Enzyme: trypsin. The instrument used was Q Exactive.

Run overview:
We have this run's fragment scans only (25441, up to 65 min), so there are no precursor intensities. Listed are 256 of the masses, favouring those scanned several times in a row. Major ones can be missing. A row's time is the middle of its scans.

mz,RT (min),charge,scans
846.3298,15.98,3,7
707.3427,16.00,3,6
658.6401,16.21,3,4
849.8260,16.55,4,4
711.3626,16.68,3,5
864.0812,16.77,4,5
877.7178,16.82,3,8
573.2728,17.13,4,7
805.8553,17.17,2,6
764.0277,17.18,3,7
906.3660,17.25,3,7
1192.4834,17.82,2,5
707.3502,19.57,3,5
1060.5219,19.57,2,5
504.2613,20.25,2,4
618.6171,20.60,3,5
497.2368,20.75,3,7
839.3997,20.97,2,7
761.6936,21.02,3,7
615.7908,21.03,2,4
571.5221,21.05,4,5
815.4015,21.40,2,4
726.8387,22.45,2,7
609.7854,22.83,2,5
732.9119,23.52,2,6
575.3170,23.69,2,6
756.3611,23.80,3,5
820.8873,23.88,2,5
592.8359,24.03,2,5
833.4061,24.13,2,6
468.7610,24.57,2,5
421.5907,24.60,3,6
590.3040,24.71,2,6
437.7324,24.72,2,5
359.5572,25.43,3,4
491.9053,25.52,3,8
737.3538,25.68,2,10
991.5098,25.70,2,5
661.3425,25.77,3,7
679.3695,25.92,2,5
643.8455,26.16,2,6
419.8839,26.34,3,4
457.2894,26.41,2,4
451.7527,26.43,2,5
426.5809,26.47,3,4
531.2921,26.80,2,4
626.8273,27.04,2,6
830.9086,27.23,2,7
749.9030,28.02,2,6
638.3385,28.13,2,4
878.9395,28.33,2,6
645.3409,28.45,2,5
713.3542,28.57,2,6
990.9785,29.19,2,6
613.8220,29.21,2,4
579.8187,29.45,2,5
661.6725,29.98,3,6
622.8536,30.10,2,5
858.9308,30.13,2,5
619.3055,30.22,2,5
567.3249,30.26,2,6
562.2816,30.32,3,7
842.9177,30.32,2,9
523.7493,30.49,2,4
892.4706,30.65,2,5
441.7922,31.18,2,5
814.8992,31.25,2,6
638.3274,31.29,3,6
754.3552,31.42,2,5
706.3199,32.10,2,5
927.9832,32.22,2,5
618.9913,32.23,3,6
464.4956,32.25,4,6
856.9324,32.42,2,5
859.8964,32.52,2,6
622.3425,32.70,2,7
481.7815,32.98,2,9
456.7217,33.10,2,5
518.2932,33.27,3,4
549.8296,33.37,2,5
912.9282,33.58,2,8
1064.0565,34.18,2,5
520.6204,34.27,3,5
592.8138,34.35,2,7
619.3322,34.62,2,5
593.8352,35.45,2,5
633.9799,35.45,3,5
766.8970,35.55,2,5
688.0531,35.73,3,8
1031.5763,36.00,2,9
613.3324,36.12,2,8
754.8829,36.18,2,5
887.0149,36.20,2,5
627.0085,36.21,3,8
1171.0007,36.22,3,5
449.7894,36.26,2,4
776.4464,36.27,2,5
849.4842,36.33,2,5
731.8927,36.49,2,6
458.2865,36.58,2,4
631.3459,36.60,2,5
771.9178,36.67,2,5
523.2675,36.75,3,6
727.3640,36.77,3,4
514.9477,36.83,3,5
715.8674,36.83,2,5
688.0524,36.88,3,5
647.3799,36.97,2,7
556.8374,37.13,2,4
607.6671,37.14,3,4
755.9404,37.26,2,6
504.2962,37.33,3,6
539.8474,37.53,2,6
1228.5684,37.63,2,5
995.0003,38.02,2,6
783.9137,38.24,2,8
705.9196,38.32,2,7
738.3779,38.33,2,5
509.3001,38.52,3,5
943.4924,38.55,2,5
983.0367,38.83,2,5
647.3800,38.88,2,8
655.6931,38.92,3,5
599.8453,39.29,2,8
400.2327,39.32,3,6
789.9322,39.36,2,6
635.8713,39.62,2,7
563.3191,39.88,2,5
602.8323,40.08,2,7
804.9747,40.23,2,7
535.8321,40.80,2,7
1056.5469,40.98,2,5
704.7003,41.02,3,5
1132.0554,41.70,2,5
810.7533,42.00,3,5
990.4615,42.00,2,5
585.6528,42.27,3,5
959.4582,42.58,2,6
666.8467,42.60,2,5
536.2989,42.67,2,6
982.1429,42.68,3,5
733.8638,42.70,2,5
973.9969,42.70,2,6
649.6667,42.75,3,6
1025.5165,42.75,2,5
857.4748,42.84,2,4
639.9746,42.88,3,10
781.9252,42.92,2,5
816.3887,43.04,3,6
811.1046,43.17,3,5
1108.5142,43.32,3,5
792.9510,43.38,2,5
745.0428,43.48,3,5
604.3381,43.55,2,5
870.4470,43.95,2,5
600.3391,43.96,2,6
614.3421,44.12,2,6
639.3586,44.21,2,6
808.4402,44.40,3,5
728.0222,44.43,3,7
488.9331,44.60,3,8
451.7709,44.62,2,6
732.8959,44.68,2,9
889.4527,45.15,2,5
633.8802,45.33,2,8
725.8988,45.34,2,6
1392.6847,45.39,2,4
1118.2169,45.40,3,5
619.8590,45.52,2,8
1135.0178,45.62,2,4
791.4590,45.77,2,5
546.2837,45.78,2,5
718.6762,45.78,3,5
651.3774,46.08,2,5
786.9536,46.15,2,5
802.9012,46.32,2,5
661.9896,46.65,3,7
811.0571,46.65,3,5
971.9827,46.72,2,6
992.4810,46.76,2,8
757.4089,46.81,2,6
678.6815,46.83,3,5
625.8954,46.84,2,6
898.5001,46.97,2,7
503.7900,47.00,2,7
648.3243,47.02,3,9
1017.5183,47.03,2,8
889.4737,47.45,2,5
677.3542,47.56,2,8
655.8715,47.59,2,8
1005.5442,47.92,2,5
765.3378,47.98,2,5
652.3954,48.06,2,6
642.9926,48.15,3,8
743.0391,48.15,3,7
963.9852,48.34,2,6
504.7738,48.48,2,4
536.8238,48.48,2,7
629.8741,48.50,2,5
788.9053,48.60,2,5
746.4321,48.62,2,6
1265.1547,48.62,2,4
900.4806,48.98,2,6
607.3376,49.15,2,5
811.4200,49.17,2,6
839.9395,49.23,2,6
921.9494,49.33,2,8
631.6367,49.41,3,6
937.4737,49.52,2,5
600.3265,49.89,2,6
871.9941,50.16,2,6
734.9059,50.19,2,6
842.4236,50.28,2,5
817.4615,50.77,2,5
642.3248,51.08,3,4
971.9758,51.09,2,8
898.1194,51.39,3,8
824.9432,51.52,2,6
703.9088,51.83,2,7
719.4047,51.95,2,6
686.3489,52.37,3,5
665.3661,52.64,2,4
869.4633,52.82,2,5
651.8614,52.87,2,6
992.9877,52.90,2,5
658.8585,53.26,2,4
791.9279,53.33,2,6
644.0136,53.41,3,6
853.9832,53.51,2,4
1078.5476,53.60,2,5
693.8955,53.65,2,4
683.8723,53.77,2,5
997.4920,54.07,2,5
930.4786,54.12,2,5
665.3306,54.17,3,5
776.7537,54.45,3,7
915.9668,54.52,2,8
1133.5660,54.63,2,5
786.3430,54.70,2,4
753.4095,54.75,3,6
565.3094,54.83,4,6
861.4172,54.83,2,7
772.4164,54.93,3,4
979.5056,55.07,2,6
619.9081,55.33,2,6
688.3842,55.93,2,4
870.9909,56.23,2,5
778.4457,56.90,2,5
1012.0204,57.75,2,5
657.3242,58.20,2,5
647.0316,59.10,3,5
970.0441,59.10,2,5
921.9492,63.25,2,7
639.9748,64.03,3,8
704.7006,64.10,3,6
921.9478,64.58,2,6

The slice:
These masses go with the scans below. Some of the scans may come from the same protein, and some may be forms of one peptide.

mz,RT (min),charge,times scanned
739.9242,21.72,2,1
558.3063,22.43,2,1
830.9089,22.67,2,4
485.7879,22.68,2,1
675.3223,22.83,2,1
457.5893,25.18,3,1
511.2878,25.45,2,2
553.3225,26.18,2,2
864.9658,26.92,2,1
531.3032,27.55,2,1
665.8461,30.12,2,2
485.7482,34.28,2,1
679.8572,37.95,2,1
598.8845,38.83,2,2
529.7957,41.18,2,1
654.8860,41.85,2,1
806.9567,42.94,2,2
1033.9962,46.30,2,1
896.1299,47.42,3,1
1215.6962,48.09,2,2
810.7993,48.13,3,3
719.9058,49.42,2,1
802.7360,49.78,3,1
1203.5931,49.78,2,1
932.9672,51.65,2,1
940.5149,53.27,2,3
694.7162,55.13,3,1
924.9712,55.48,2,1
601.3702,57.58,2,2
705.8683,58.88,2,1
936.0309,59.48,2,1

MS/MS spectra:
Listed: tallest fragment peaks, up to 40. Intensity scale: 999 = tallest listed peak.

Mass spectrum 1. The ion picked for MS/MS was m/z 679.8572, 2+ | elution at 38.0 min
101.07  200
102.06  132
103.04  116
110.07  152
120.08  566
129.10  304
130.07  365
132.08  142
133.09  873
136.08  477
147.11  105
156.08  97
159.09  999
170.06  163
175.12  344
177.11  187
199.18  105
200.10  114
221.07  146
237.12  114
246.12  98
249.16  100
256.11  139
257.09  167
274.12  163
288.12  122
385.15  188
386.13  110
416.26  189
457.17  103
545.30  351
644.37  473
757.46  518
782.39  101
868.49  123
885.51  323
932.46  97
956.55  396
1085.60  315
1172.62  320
Interpretation: WSEAQLVEQIR (99%)
Peak identities:
Q immonium 101.07
E immonium 102.06
W immonium 159.09
y1 175.12
int AQ 200.10
a2 246.12
b2-H2O 256.11
b2 274.12
int SEA 288.12
b3-H2O 385.15
y3 416.26
y4 545.30
y5 644.37
y6 757.46
y7-NH3 868.49
y7 885.51
y8 956.55
y9 1085.60
y10 1172.62

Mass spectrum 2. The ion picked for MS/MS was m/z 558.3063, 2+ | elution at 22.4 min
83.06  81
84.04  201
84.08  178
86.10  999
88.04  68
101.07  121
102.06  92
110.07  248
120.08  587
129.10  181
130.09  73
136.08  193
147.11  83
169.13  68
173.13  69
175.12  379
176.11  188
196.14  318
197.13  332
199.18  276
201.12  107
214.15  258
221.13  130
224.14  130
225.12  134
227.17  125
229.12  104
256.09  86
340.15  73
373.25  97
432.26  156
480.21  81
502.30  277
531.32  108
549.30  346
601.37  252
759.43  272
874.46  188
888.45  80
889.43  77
Interpretation: QLDGTVEVVR (95%)
Peak identities:
E-H2O immonium 84.04
L/I immonium 86.10
D immonium 88.04
a1 101.07
E immonium 102.06
int TV-CO 173.13
y1 175.12
int TV 201.12
a2 214.15
b2-H2O 224.14
b2-NH3 225.12
int LD 229.12
b3-NH3 340.15
y3 373.25
y4 502.30
precursor-H2O(2+) 549.30
y5 601.37
y7 759.43
y8 874.46

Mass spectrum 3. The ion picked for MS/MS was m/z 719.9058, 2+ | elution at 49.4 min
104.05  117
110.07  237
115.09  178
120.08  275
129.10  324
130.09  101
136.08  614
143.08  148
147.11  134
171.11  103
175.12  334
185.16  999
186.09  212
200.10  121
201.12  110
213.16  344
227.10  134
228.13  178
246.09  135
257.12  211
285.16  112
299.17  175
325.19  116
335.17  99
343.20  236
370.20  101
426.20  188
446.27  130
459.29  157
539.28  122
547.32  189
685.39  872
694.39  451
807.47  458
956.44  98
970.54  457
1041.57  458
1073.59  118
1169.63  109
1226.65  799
Interpretation: VLGGAAYLFTGLTR (99%)
Peak identities:
int AA-CO 115.09
F immonium 120.08
Y immonium 136.08
int AA 143.08
int LG 171.11
y1 175.12
a2 185.16
int GGA 186.09
int GAA 200.10
b2 213.16
int LGG 228.13
int GGAA 257.12
int LGGA 299.17
y4 446.27
y5 547.32
y6 694.39
y7 807.47
y8 970.54
y9 1041.57
y11 1169.63
y12 1226.65

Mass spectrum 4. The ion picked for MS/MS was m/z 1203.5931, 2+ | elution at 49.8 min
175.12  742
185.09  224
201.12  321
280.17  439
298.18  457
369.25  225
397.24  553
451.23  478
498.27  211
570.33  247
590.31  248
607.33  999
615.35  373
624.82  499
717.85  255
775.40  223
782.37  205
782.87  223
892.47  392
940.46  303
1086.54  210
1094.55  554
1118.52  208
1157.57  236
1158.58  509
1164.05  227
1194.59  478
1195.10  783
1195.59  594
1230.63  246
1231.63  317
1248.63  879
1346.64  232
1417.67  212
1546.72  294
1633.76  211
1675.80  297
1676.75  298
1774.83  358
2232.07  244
Interpretation: FAPSLVVEEADINEGLDRFER (90%)
Peak identities:
y1 175.12
int PS 185.09
int SL 201.12
int PSL-H2O 280.17
int PSL 298.18
int PSLV 397.24
y3 451.23
b5-H2O 498.27
y4-NH3 590.31
y4 607.33
b6 615.35
y10(2+) 624.82
y12(2+) 717.85
y13(2+) 782.37
y13(2+) isotope 782.87
y7 892.47
y19(2+) 1094.55
y9-NH3 1118.52
b11 1158.58
precursor-H2O(2+) 1194.59
precursor-NH3(2+) 1195.10
y10-H2O 1230.63
y10-NH3 1231.63
y10 1248.63
y11-NH3 1346.64
y12-NH3 1417.67
y13-NH3 1546.72
y15-NH3 1774.83
b20 2232.07

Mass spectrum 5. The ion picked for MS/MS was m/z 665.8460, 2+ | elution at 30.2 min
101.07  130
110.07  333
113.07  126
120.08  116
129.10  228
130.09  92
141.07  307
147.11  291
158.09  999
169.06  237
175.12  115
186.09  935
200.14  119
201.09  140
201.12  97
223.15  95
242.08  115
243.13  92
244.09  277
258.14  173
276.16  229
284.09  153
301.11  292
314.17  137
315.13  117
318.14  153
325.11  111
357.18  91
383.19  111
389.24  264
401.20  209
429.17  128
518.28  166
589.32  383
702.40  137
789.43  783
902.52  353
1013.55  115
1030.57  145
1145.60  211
Interpretation: NADQLSIAEIEK (99%)
Peak identities:
Q immonium 101.07
y1-H2O 129.10
y1-NH3 130.09
y1 147.11
a2 158.09
b2-NH3 169.06
b2 186.09
int AE 201.09
int LS 201.12
int EI 243.13
int DQ 244.09
y2-H2O 258.14
y2 276.16
b3-NH3 284.09
b3 301.11
int IAE 314.17
int ADQ 315.13
int DQL 357.18
y3 389.24
int SIAE 401.20
b4 429.17
y4 518.28
y5 589.32
y6 702.40
y7 789.43
y8 902.52
y9-NH3 1013.55
y9 1030.57
y10 1145.60

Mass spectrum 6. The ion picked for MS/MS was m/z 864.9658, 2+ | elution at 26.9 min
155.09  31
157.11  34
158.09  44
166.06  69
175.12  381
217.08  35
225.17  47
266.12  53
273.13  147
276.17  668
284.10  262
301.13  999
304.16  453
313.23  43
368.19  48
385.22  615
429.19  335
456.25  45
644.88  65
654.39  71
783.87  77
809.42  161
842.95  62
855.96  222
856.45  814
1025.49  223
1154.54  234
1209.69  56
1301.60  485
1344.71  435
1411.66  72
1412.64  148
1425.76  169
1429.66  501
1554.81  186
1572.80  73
Interpretation: RLDAVVNQVTISEER (99%)
Peak identities:
y1-H2O 157.11
y1-NH3 158.09
y1 175.12
int SE 217.08
y2 304.16
b3-NH3 368.19
b3 385.22
b4 456.25
b6 654.39
precursor-H2O(2+) 855.96
precursor-NH3(2+) 856.45
b11 1209.69
y12 1344.71
b13 1425.76
b14 1554.81
y14 1572.80

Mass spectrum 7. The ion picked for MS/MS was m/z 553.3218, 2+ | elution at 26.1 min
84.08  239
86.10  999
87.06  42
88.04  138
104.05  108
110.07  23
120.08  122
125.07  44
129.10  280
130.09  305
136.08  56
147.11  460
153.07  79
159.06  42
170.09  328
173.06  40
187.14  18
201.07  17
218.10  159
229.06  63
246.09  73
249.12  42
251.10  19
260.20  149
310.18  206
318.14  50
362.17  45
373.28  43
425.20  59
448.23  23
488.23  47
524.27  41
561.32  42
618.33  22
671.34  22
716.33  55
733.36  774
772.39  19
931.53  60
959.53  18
Interpretation: RYAGIGDIIK (99%)
Peak identities:
K-NH3 immonium 84.08
L/I immonium 86.10
D immonium 88.04
y1-H2O 129.10
y1-NH3 130.09
Y immonium 136.08
y1 147.11
int GD 173.06
y2 260.20
y3 373.28
b4 448.23
b5 561.32
b6 618.33
b7-NH3 716.33
b7 733.36
y9-H2O 931.53
b9 959.53
Another precursor seems to contribute: NMSTFVDYK/2 at m/z 552.76, with b2 246.09, y2 310.18, y3 425.20, y4 524.27, y5 671.34, y6 772.39

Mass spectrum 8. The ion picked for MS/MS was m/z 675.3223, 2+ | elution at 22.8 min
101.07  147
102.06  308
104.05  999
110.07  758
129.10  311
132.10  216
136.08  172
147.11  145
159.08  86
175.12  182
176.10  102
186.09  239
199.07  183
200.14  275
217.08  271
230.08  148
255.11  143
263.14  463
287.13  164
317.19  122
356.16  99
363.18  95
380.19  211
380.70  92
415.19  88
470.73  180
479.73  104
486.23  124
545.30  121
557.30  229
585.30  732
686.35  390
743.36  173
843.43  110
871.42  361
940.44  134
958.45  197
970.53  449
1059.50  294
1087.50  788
Interpretation: REEAVTGQSEML (99%)
Peak identities:
Q immonium 101.07
E immonium 102.06
M immonium 104.05
y1 132.10
int TG 159.08
int GQ 186.09
int SE-H2O 199.07
int SE 217.08
y2 263.14
int TGQ 287.13
b7-H2O(2+) 363.18
b3 415.19
b9-H2O(2+) 470.73
b9(2+) 479.73
b4 486.23
a5 557.30
b5 585.30
b6 686.35
b7 743.36
a8 843.43
b8 871.42
b9-H2O 940.44
b9 958.45
a10 1059.50
b10 1087.50

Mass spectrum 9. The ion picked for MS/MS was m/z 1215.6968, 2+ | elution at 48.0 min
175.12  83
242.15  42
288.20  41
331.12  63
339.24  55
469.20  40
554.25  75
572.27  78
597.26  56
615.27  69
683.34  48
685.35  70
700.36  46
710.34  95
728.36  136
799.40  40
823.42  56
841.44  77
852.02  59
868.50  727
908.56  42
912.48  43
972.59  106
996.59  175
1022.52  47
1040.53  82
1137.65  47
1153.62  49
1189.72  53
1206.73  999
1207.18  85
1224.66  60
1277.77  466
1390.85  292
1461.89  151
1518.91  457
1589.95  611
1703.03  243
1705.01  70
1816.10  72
Interpretation: GVSAGDQLIAGALAPIKPGNALQLR (99%)
Peak identities:
y1 175.12
int QL 242.15
y2 288.20
int SAGD 331.12
int PIK 339.24
b6-H2O 469.20
b7-H2O 597.26
b7 615.27
b8-H2O 710.34
b8 728.36
b9-H2O 823.42
b9 841.44
y17(2+) 852.02
y8 868.50
y18(2+) 908.56
b10 912.48
y19(2+) 972.59
y9 996.59
b12-H2O 1022.52
b12 1040.53
y23(2+) 1137.65
b13 1153.62
y11 1206.73
precursor-NH3(2+) 1207.18
b14 1224.66
y12 1277.77
y13 1390.85
y14 1461.89
y15 1518.91
y16 1589.95
y17 1703.03
y18 1816.10

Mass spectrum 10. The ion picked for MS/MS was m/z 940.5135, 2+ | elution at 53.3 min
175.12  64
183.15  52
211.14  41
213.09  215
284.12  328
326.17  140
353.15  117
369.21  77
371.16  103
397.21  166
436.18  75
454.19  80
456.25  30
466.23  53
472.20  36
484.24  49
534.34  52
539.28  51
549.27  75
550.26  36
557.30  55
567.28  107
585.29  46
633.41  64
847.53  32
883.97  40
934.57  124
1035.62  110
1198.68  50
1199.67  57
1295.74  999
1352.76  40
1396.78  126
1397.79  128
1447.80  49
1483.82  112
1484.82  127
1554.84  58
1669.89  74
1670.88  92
Interpretation: LPDASTPYTSTIVFLVR (99%)
Peak identities:
y1 175.12
a2 183.15
b2 211.14
int PD 213.09
int PDA 284.12
b3 326.17
a4 369.21
int PDAS 371.16
b4 397.21
a5 456.25
b5-H2O 466.23
int PDAST 472.20
b5 484.24
y4 534.34
a6 557.30
b6-H2O 567.28
b6 585.29
y5 633.41
y7 847.53
y16(2+) 883.97
y8 934.57
y9 1035.62
y10 1198.68
y10 isotope 1199.67
y11 1295.74
y12 1396.78
y12 isotope 1397.79
y13 1483.82
y13 isotope 1484.82
y14 1554.84
y15 1669.89
y15 isotope 1670.88

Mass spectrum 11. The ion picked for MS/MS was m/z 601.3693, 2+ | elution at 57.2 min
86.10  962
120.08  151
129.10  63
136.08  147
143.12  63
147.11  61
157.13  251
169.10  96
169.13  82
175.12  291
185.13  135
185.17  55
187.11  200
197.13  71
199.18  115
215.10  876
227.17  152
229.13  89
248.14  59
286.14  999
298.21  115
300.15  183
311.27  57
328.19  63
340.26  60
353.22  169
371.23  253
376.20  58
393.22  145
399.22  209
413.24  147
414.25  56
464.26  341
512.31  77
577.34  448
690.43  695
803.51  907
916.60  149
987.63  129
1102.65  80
Interpretation: VDAIILLAFAR (99%)
Peak identities:
L/I immonium 86.10
F immonium 120.08
int AI-CO 157.13
y1 175.12
int AI 185.13
a2 187.11
int II-CO 199.18
b2 215.10
int II 227.17
y2-NH3 229.13
b3 286.14
int AII 298.21
int DAI 300.15
int IIL 340.26
a4 371.23
y3-NH3 376.20
y3 393.22
b4 399.22
int DAII 413.24
y4 464.26
b5 512.31
y5 577.34
y6 690.43
y7 803.51
y8 916.60
y9 987.63
y10 1102.65

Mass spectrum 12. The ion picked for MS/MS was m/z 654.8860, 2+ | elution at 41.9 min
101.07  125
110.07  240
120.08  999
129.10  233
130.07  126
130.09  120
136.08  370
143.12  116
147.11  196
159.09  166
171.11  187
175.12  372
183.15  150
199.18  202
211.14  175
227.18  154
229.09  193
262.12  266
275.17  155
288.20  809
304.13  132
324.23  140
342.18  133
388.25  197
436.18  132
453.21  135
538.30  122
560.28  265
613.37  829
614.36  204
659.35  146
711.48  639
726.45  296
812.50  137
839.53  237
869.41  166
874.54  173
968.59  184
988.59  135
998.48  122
Interpretation: LGGNQLIPLDIR (99%)
Peak identities:
Q immonium 101.07
a2 143.12
b2 171.11
y1 175.12
int GGN 229.09
y2 288.20
int LIP 324.23
b4 342.18
b5-NH3 453.21
y5 613.37
y6 726.45
y7 839.53
Another precursor seems to contribute: SSFNYPLLIGAK/2 at m/z 655.36, with y1 147.11, y3 275.17, y4 388.25, b4 436.18, y7 711.48, y8 874.54, y9 988.59

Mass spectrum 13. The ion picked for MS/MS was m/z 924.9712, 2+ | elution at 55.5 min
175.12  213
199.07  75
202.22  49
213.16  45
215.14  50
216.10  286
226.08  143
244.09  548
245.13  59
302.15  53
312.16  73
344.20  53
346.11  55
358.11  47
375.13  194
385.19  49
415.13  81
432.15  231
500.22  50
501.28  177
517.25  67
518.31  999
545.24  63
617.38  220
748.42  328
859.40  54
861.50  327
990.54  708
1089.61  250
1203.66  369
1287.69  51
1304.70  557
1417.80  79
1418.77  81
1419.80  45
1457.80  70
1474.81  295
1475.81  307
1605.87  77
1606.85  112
Interpretation: NEMGLTNVEIMVPFVR (99%)
Peak identities:
y1 175.12
int LT 215.14
a2 216.10
b2-H2O 226.08
b2 244.09
int PF 245.13
int MGL 302.15
int VPF 344.20
b3-NH3 358.11
b3 375.13
b4-NH3 415.13
b4 432.15
y4-NH3 501.28
a5 517.25
y4 518.31
b5 545.24
y5 617.38
y6 748.42
b8 859.40
y7 861.50
y8 990.54
y9 1089.61
y10 1203.66
y11-NH3 1287.69
y11 1304.70
y12 1417.80
y13 1474.81
y13 isotope 1475.81

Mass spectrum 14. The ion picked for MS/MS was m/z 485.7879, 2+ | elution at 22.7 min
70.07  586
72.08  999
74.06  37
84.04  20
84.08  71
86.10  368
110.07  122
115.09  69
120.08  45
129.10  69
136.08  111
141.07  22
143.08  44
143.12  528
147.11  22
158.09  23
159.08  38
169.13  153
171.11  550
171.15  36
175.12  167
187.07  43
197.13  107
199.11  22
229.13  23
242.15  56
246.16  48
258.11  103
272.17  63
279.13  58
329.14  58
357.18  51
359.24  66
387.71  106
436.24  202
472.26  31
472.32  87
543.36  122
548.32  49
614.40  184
Interpretation: VAADAALIAR (99%)
Peak identities:
V immonium 72.08
L/I immonium 86.10
int AA-CO 115.09
int AA 143.08
a2 143.12
y1-NH3 158.09
int AD-CO 159.08
b2 171.11
y1 175.12
int AD 187.07
y2-NH3 229.13
b3 242.15
y2 246.16
int AAD 258.11
int AADA 329.14
b4 357.18
y3 359.24
y4 472.32
y5 543.36
y6 614.40

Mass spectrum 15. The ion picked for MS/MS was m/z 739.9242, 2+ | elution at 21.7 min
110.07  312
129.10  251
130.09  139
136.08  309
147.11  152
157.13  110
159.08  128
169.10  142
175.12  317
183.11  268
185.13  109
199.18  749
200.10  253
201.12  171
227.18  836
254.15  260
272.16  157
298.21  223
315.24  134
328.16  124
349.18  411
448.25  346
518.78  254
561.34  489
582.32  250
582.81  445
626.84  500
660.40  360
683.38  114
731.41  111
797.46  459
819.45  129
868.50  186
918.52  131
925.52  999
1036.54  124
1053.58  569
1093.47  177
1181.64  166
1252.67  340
Interpretation: LLAQQGAHVIVSSR (99%)
Peak identities:
H immonium 110.07
int LA-CO 157.13
y1 175.12
int LA 185.13
a2 199.18
int AQ 200.10
b2 227.18
b3 298.21
int AQQ 328.16
y3 349.18
y4 448.25
y10-NH3(2+) 518.78
y5 561.34
y11-H2O(2+) 582.32
y11-NH3(2+) 582.81
y12(2+) 626.84
y6 660.40
y13(2+) 683.38
precursor-NH3(2+) 731.41
y7 797.46
b8 819.45
y8 868.50
b9 918.52
y9 925.52
y10 1053.58
y11 1181.64
y12 1252.67

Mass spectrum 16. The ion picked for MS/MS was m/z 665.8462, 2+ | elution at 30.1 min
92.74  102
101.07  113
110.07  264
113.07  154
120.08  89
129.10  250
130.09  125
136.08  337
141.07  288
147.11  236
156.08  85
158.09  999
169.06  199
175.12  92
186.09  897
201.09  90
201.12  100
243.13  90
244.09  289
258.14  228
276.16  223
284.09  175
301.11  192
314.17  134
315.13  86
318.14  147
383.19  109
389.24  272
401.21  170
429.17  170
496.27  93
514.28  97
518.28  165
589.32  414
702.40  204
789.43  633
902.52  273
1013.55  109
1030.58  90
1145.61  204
Same precursor as scan 5 and at about the same time. The peaks in common include that scan's y3, y4, y5, y6, y7, y8, y9 and y10.
Interpretation: NADQLSIAEIEK (99%)
Peak identities:
Q immonium 101.07
y1-H2O 129.10
y1-NH3 130.09
y1 147.11
a2 158.09
b2-NH3 169.06
b2 186.09
int AE 201.09
int LS 201.12
int EI 243.13
int DQ 244.09
y2-H2O 258.14
y2 276.16
b3-NH3 284.09
b3 301.11
int IAE 314.17
int ADQ 315.13
y3 389.24
b4 429.17
y4 518.28
y5 589.32
y6 702.40
y7 789.43
y8 902.52
y9-NH3 1013.55
y9 1030.58
y10 1145.61

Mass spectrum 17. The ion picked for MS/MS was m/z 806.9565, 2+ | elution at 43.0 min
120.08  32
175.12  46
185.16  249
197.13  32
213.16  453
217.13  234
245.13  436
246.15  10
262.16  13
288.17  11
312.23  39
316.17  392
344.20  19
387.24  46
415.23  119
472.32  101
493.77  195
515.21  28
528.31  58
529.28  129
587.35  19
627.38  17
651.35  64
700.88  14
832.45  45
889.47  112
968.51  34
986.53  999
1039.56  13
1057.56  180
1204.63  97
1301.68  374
Interpretation: VIVPFAPGGSTDIIAR (99%)
Peak identities:
F immonium 120.08
y1 175.12
a2 185.16
int VP 197.13
b2 213.16
int PF-CO 217.13
int PF 245.13
y2 246.15
b3 312.23
int PFA 316.17
int VPF 344.20
int VPFA 415.23
y4 472.32
y10(2+) 493.77
int PGGSTD 515.21
y11(2+) 529.28
y5 587.35
b6 627.38
y13(2+) 651.35
y14(2+) 700.88
y8 832.45
y9 889.47
y10-H2O 968.51
y10 986.53
y11-H2O 1039.56
y11 1057.56
y12 1204.63
y13 1301.68

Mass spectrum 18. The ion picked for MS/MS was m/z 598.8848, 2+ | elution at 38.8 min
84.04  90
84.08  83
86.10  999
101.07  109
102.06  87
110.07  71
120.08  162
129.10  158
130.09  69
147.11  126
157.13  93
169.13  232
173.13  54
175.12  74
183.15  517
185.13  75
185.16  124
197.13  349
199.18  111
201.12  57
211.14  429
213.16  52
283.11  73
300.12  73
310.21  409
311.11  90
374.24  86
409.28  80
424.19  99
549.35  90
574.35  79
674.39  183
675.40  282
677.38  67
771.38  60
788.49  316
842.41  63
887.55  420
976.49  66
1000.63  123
Interpretation: VPIVITSLGAVK (99%)
Peak identities:
K-NH3 immonium 84.08
L/I immonium 86.10
y1-H2O 129.10
y1-NH3 130.09
y1 147.11
a2 169.13
int SL-CO 173.13
int PI-CO 183.15
int IV-CO 185.16
b2 197.13
int SL 201.12
int PI 211.14
int IV 213.16
b3 310.21
y4 374.24
b4 409.28
y11(2+) 549.35
y6 574.35
y7 675.40
y8 788.49
y9 887.55
y10 1000.63

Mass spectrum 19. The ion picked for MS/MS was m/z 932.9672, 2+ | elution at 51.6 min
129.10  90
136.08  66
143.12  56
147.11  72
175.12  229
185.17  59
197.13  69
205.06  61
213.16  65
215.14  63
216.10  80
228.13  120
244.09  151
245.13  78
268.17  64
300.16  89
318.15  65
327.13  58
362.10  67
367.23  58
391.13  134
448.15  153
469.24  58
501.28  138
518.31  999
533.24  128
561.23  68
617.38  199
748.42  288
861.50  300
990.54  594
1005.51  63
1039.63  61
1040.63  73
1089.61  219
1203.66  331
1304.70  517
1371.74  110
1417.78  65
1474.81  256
Against scan 13, this peptide measures about 15.99 Da heavier. Recurring here: scan 13's y6, y7, y8, y9, y10, y11, y12 and y13. Shifted by that mass: that scan's b3 to 391.13, b4 to 448.15, b5 to 561.23.
Interpretation: NEM(+15.99)GLTNVEIMVPFVR (99%)
Peak identities:
y1 175.12
int VP 197.13
int M(+15.99)G 205.06
int LT 215.14
a2 216.10
b2 244.09
int PF 245.13
int M(+15.99)GL 318.15
b3-CH4SO 327.13
b3 391.13
b4 448.15
y4-NH3 501.28
y4 518.31
a5 533.24
b5 561.23
y5 617.38
y6 748.42
y7 861.50
y8 990.54
y9 1089.61
y10 1203.66
y11 1304.70
y12 1417.78
y13 1474.81

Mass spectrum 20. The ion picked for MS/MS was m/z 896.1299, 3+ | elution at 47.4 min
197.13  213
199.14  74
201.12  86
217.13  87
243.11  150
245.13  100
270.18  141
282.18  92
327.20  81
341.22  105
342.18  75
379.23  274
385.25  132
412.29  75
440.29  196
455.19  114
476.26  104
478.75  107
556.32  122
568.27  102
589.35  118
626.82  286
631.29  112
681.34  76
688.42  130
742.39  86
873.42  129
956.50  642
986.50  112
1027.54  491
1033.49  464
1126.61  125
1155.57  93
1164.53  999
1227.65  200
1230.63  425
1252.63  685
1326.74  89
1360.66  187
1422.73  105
Interpretation: HGPLALVDDDMPVVTVAPNNELLEK (90%)
Peak identities:
int PV 197.13
int VT 201.12
int PLA 282.18
int PNNE 455.19
b5 476.26
y8(2+) 478.75
b6 589.35
b7 688.42
y8 956.50
y9 1027.54
b10 1033.49
y10 1126.61
b11 1164.53
y11 1227.65
y12 1326.74
b13 1360.66
Another precursor seems to contribute: VVAVGLPPEAMNLDIPR/2 at m/z 896.00, with b2 199.14, b3 270.18, y3 385.25, y10 1155.57, y11 1252.63, y13 1422.73

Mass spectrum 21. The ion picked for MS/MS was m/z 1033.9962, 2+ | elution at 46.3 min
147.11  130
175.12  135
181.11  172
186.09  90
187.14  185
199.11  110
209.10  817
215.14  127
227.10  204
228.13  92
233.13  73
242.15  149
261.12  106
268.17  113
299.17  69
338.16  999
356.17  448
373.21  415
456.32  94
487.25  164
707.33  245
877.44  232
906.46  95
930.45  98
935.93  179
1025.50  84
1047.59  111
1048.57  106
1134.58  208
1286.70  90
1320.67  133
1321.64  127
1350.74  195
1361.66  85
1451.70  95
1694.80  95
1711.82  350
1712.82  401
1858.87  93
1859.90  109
Interpretation: HAFPYMWGSIGIGYNPEK (99%)
Peak identities:
y1 147.11
a2 181.11
int PE-CO 199.11
b2 209.10
int PE 227.10
int GIG 228.13
int PY-CO 233.13
int PY 261.12
b3-H2O 338.16
b3 356.17
y3 373.21
y4 487.25
y6 707.33
y8 877.44
y11 1134.58
y13 1451.70
y15 1711.82
y15 isotope 1712.82
y16 1858.87

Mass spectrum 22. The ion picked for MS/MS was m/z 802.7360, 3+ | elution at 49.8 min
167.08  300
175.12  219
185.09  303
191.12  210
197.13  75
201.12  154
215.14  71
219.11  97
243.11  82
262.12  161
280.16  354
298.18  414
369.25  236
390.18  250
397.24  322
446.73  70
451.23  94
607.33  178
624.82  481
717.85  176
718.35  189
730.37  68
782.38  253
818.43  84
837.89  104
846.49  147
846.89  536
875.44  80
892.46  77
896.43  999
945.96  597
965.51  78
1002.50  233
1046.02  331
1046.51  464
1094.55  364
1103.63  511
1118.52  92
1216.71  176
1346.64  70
Same neutral mass as scan 4, in a different charge state and at about the same time. The peaks in common include that scan's y1, y3, y4, y7, y10(2+), y12(2+), y13(2+) and y19(2+).
Interpretation: FAPSLVVEEADINEGLDRFER (99%)
Peak identities:
int PS-H2O 167.08
y1 175.12
int PS 185.09
a2 191.12
int SL 201.12
b2 219.11
int PSL-H2O 280.16
int PSL 298.18
int PSLV 397.24
y7(2+) 446.73
y3 451.23
y4 607.33
y10(2+) 624.82
y12(2+) 717.85
y12(2+) isotope 718.35
y13(2+) 782.38
y14-H2O(2+) 837.89
y14(2+) 846.89
y7-NH3 875.44
y7 892.46
y15(2+) 896.43
y16(2+) 945.96
y17(2+) 1002.50
y18(2+) 1046.02
y18(2+) isotope 1046.51
y19(2+) 1094.55
y9-NH3 1118.52
y11-NH3 1346.64
Another precursor seems to contribute: FNQIGSLTETLAAIK/2 at m/z 803.45, with b2 262.12, b3 390.18, y8 846.49, y11 1103.63, y12 1216.71

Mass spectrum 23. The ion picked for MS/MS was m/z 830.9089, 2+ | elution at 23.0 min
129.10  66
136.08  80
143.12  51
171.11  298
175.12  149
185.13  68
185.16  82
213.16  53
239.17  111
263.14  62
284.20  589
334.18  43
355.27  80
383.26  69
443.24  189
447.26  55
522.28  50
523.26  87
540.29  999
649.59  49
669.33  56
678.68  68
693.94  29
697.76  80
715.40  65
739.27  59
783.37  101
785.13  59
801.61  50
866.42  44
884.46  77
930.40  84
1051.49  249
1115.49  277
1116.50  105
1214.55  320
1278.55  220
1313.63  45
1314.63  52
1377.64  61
Interpretation: VALVYGQM(+15.99)NEPPGNR (99%)
Peak identities:
Y immonium 136.08
a2 143.12
b2 171.11
y1 175.12
int AL 185.13
int LV-CO 185.16
int LV 213.16
int VY 263.14
b3 284.20
a4 355.27
b4 383.26
y4 443.24
int ALVY 447.26
y5-NH3 523.26
y5 540.29
y6 669.33
y7 783.37
y8 930.40
y10-CH4SO 1051.49
y10 1115.49
y11-CH4SO 1214.55
y11 1278.55

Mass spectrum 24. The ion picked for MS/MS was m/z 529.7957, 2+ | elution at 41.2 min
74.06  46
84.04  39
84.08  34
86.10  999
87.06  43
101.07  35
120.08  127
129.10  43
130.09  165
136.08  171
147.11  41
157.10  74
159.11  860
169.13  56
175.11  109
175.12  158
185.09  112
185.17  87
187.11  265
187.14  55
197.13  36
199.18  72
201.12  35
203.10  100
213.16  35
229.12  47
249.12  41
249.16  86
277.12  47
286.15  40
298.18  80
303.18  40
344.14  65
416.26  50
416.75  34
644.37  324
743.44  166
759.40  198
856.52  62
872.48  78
Interpretation: SVIDDLLQR (99%)
Peak identities:
Q-NH3 immonium 84.04
L/I immonium 86.10
Q immonium 101.07
a2 159.11
y1 175.12
int VI-CO 185.17
b2 187.11
int ID-CO 201.12
int VI 213.16
int ID 229.12
y2-NH3 286.15
y2 303.18
int IDD 344.14
y3 416.26
y5 644.37
y6 759.40
y7 872.48

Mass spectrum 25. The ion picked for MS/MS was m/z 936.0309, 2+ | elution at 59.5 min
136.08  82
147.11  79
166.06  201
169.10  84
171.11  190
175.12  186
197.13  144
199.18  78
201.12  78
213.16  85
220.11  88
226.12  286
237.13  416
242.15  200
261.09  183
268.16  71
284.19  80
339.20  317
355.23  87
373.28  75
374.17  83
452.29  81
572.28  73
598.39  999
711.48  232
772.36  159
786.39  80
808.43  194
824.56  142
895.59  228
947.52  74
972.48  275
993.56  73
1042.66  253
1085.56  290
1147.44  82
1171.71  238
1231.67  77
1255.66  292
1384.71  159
Interpretation: IGLSDDVEFALLPQLLK (99%)
Peak identities:
y1 147.11
b2 171.11
b3 284.19
int LPQ 339.20
int QLL 355.23
y3 373.28
int LLPQ 452.29
y5 598.39
y6 711.48
y7 824.56
y8 895.59
y9 1042.66
y10 1171.71
b12-H2O 1255.66

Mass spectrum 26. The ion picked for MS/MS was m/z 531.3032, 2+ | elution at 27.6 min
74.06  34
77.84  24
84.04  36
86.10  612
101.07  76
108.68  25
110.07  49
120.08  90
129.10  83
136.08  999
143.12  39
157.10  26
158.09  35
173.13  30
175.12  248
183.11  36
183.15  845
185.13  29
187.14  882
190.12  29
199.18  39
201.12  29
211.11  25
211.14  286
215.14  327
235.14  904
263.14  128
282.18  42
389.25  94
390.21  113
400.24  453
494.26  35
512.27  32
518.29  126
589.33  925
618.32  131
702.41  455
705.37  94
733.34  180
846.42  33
Interpretation: YVPLAETIR (99%)
Peak identities:
T immonium 74.06
E-H2O immonium 84.04
L/I immonium 86.10
Y immonium 136.08
y1-NH3 158.09
y1 175.12
int PL-CO 183.15
int LA 185.13
int PL 211.14
a2 235.14
b2 263.14
int PLA 282.18
y3 389.25
y7(2+) 400.24
int PLAET 512.27
y4 518.29
y5 589.33
y6 702.41
Another precursor seems to contribute: TLLDIDNTR/2 at m/z 530.79, with b2 215.14, y3 390.21, y5 618.32, y6 733.34, y7 846.42

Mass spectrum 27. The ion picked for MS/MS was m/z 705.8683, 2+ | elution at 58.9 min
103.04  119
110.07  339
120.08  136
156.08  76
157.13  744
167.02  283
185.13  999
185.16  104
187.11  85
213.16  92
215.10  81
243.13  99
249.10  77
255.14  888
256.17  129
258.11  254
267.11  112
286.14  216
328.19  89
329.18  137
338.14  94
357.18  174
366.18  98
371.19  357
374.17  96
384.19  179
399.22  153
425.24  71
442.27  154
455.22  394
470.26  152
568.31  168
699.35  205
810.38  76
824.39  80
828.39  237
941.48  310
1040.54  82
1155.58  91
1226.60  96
Interpretation: LAADVLEMIAEHV (99%)
Peak identities:
H immonium 110.07
a2 157.13
b2 185.13
int VL-CO 185.16
int DV-CO 187.11
int VL 213.16
int DV 215.10
int LE 243.13
int EH-H2O 249.10
y2 255.14
b3 256.17
int AAD 258.11
int EH 267.11
int ADV 286.14
int DVL 328.19
int AEH 338.14
int AADV 357.18
y3-H2O 366.18
b4 371.19
int LEM 374.17
y3 384.19
int ADVL 399.22
a5 442.27
y4 455.22
b5 470.26
y5 568.31
y6 699.35
y7-H2O 810.38
y7 828.39
y8 941.48
y9 1040.54
y10 1155.58
y11 1226.60

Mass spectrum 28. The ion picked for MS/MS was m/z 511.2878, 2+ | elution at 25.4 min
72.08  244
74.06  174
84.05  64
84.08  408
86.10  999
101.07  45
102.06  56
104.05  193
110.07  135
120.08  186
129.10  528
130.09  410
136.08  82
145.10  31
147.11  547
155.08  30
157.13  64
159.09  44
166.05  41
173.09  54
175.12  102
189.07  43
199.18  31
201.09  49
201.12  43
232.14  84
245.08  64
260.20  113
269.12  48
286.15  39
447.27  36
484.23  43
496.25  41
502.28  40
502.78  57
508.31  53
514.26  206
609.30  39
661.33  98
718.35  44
Interpretation: ERLDFTLK (99%)
Peak identities:
T immonium 74.06
E-H2O immonium 84.05
K-NH3 immonium 84.08
L/I immonium 86.10
a1 102.06
F immonium 120.08
y1-H2O 129.10
y1-NH3 130.09
y1 147.11
y2 260.20
b2-NH3 269.12
b2 286.15
b4-H2O 496.25
precursor-H2O(2+) 502.28
y4 508.31
b4 514.26
b5 661.33

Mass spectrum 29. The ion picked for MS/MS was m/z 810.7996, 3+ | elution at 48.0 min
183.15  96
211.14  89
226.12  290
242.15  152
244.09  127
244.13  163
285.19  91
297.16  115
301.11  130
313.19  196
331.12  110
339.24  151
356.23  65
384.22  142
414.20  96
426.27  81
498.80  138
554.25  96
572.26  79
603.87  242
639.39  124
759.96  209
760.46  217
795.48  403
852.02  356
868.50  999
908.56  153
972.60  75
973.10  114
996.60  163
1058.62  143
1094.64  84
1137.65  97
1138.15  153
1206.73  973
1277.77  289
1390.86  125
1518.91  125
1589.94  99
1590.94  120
Same neutral mass as scan 9, in a different charge state and at about the same time. The peaks in common include scan 9's y12, y13, y15, y16, y17(2+), y18(2+), y19(2+) and y23(2+).
Interpretation: GVSAGDQLIAGALAPIKPGNALQLR (99%)
Peak identities:
int PI-CO 183.15
int PI 211.14
b3-H2O 226.12
int QL 242.15
int DQ 244.09
b3 244.13
b4-H2O 297.16
int GDQ 301.11
int ALQ 313.19
int SAGD 331.12
int PIK 339.24
int GDQL 414.20
int QLIA 426.27
y9(2+) 498.80
y11(2+) 603.87
y12(2+) 639.39
y15(2+) 759.96
y15(2+) isotope 760.46
y16(2+) 795.48
y17(2+) 852.02
y8 868.50
y18(2+) 908.56
y19(2+) 972.60
y19(2+) isotope 973.10
y9 996.60
y21(2+) 1058.62
y23(2+) 1137.65
y23(2+) isotope 1138.15
y11 1206.73
y12 1277.77
y13 1390.86
y15 1518.91
y16 1589.94
y16 isotope 1590.94

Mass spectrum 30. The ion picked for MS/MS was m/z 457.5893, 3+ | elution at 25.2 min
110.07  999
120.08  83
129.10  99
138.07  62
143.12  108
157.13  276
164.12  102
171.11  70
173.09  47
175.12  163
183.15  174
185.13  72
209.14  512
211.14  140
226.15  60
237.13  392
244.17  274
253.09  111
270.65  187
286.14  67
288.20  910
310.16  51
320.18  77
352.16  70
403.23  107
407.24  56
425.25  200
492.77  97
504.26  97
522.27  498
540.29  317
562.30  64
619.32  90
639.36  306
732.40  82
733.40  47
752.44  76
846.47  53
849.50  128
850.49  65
Interpretation: HVGLDPLVHDIR (99%)
Peak identities:
H immonium 110.07
int GL-CO 143.12
int GL 171.11
y1 175.12
int PL-CO 183.15
a2 209.14
int PL 211.14
b2 237.13
int HD 253.09
y4(2+) 270.65
int GLD 286.14
y2 288.20
b6(2+) 310.16
y5(2+) 320.18
int VHD 352.16
y3 403.23
b4 407.24
y7(2+) 425.25
b5-H2O 504.26
b5 522.27
y4 540.29
int PLVHD 562.30
b6 619.32
y5 639.36
b7 732.40
y6 752.44
y7 849.50

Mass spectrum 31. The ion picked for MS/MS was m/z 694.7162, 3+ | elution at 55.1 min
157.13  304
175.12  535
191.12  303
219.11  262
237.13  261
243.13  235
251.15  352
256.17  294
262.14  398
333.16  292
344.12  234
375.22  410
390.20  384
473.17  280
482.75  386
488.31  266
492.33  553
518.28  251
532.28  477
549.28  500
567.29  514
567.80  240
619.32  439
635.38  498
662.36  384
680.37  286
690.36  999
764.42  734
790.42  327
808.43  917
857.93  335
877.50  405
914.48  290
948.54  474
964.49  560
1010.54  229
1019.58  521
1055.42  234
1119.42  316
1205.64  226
Interpretation: KLLHPMDEVAAIEFLIDK (99%)
Peak identities:
int AAI 256.17
y2 262.14
int PMD 344.12
y3 375.22
int IEF 390.20
int PMDE 473.17
b8(2+) 482.75
y4 488.31
b4 492.33
b9(2+) 532.28
b10(2+) 567.80
y5 635.38
y6 764.42
y7 877.50
y8 948.54
b8 964.49
y9 1019.58
b11 1205.64

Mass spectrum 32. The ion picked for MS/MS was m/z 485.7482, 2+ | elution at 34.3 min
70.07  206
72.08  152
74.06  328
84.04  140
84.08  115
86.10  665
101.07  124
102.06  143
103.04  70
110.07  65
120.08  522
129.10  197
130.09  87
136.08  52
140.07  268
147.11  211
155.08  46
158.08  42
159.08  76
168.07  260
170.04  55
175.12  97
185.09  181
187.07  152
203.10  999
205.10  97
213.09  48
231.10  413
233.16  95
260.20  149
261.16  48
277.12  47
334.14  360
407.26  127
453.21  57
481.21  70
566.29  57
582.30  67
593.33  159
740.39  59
Interpretation: TEFGEFLK (99%)
Peak identities:
a1 74.06
E-H2O immonium 84.04
K-NH3 immonium 84.08
L/I immonium 86.10
E immonium 102.06
F immonium 120.08
y1-H2O 129.10
y1-NH3 130.09
y1 147.11
int GE-CO 159.08
int GE 187.07
a2 203.10
int FG 205.10
b2-H2O 213.09
b2 231.10
int FL-CO 233.16
y2 260.20
int FL 261.16
int EF 277.12
int EFG 334.14
y3 407.26
int FGEF 481.21
y5 593.33
y6 740.39

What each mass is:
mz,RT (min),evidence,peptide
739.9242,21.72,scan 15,LLAQQGAHVIVSSR
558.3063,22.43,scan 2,QLDGTVEVVR
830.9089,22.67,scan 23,VALVYGQM(+15.99)NEPPGNR
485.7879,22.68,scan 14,VAADAALIAR
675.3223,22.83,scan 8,REEAVTGQSEML
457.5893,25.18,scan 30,HVGLDPLVHDIR
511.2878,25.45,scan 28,ERLDFTLK
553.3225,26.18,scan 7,RYAGIGDIIK
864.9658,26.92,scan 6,RLDAVVNQVTISEER
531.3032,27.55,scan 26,YVPLAETIR
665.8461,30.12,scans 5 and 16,NADQLSIAEIEK
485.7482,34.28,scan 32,TEFGEFLK
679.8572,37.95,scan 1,WSEAQLVEQIR
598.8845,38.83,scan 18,VPIVITSLGAVK
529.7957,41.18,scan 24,SVIDDLLQR
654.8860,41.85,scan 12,LGGNQLIPLDIR
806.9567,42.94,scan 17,VIVPFAPGGSTDIIAR
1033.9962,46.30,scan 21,HAFPYMWGSIGIGYNPEK
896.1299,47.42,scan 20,HGPLALVDDDMPVVTVAPNNELLEK
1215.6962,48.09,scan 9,GVSAGDQLIAGALAPIKPGNALQLR
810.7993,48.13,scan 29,GVSAGDQLIAGALAPIKPGNALQLR
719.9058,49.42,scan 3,VLGGAAYLFTGLTR
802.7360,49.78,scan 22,FAPSLVVEEADINEGLDRFER
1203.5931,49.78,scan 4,FAPSLVVEEADINEGLDRFER
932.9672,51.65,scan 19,NEM(+15.99)GLTNVEIMVPFVR
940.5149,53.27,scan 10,LPDASTPYTSTIVFLVR
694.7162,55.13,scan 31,KLLHPMDEVAAIEFLIDK
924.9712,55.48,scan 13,NEMGLTNVEIMVPFVR
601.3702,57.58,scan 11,VDAIILLAFAR
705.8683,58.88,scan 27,LAADVLEMIAEHV
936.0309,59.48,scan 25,IGLSDDVEFALLPQLLK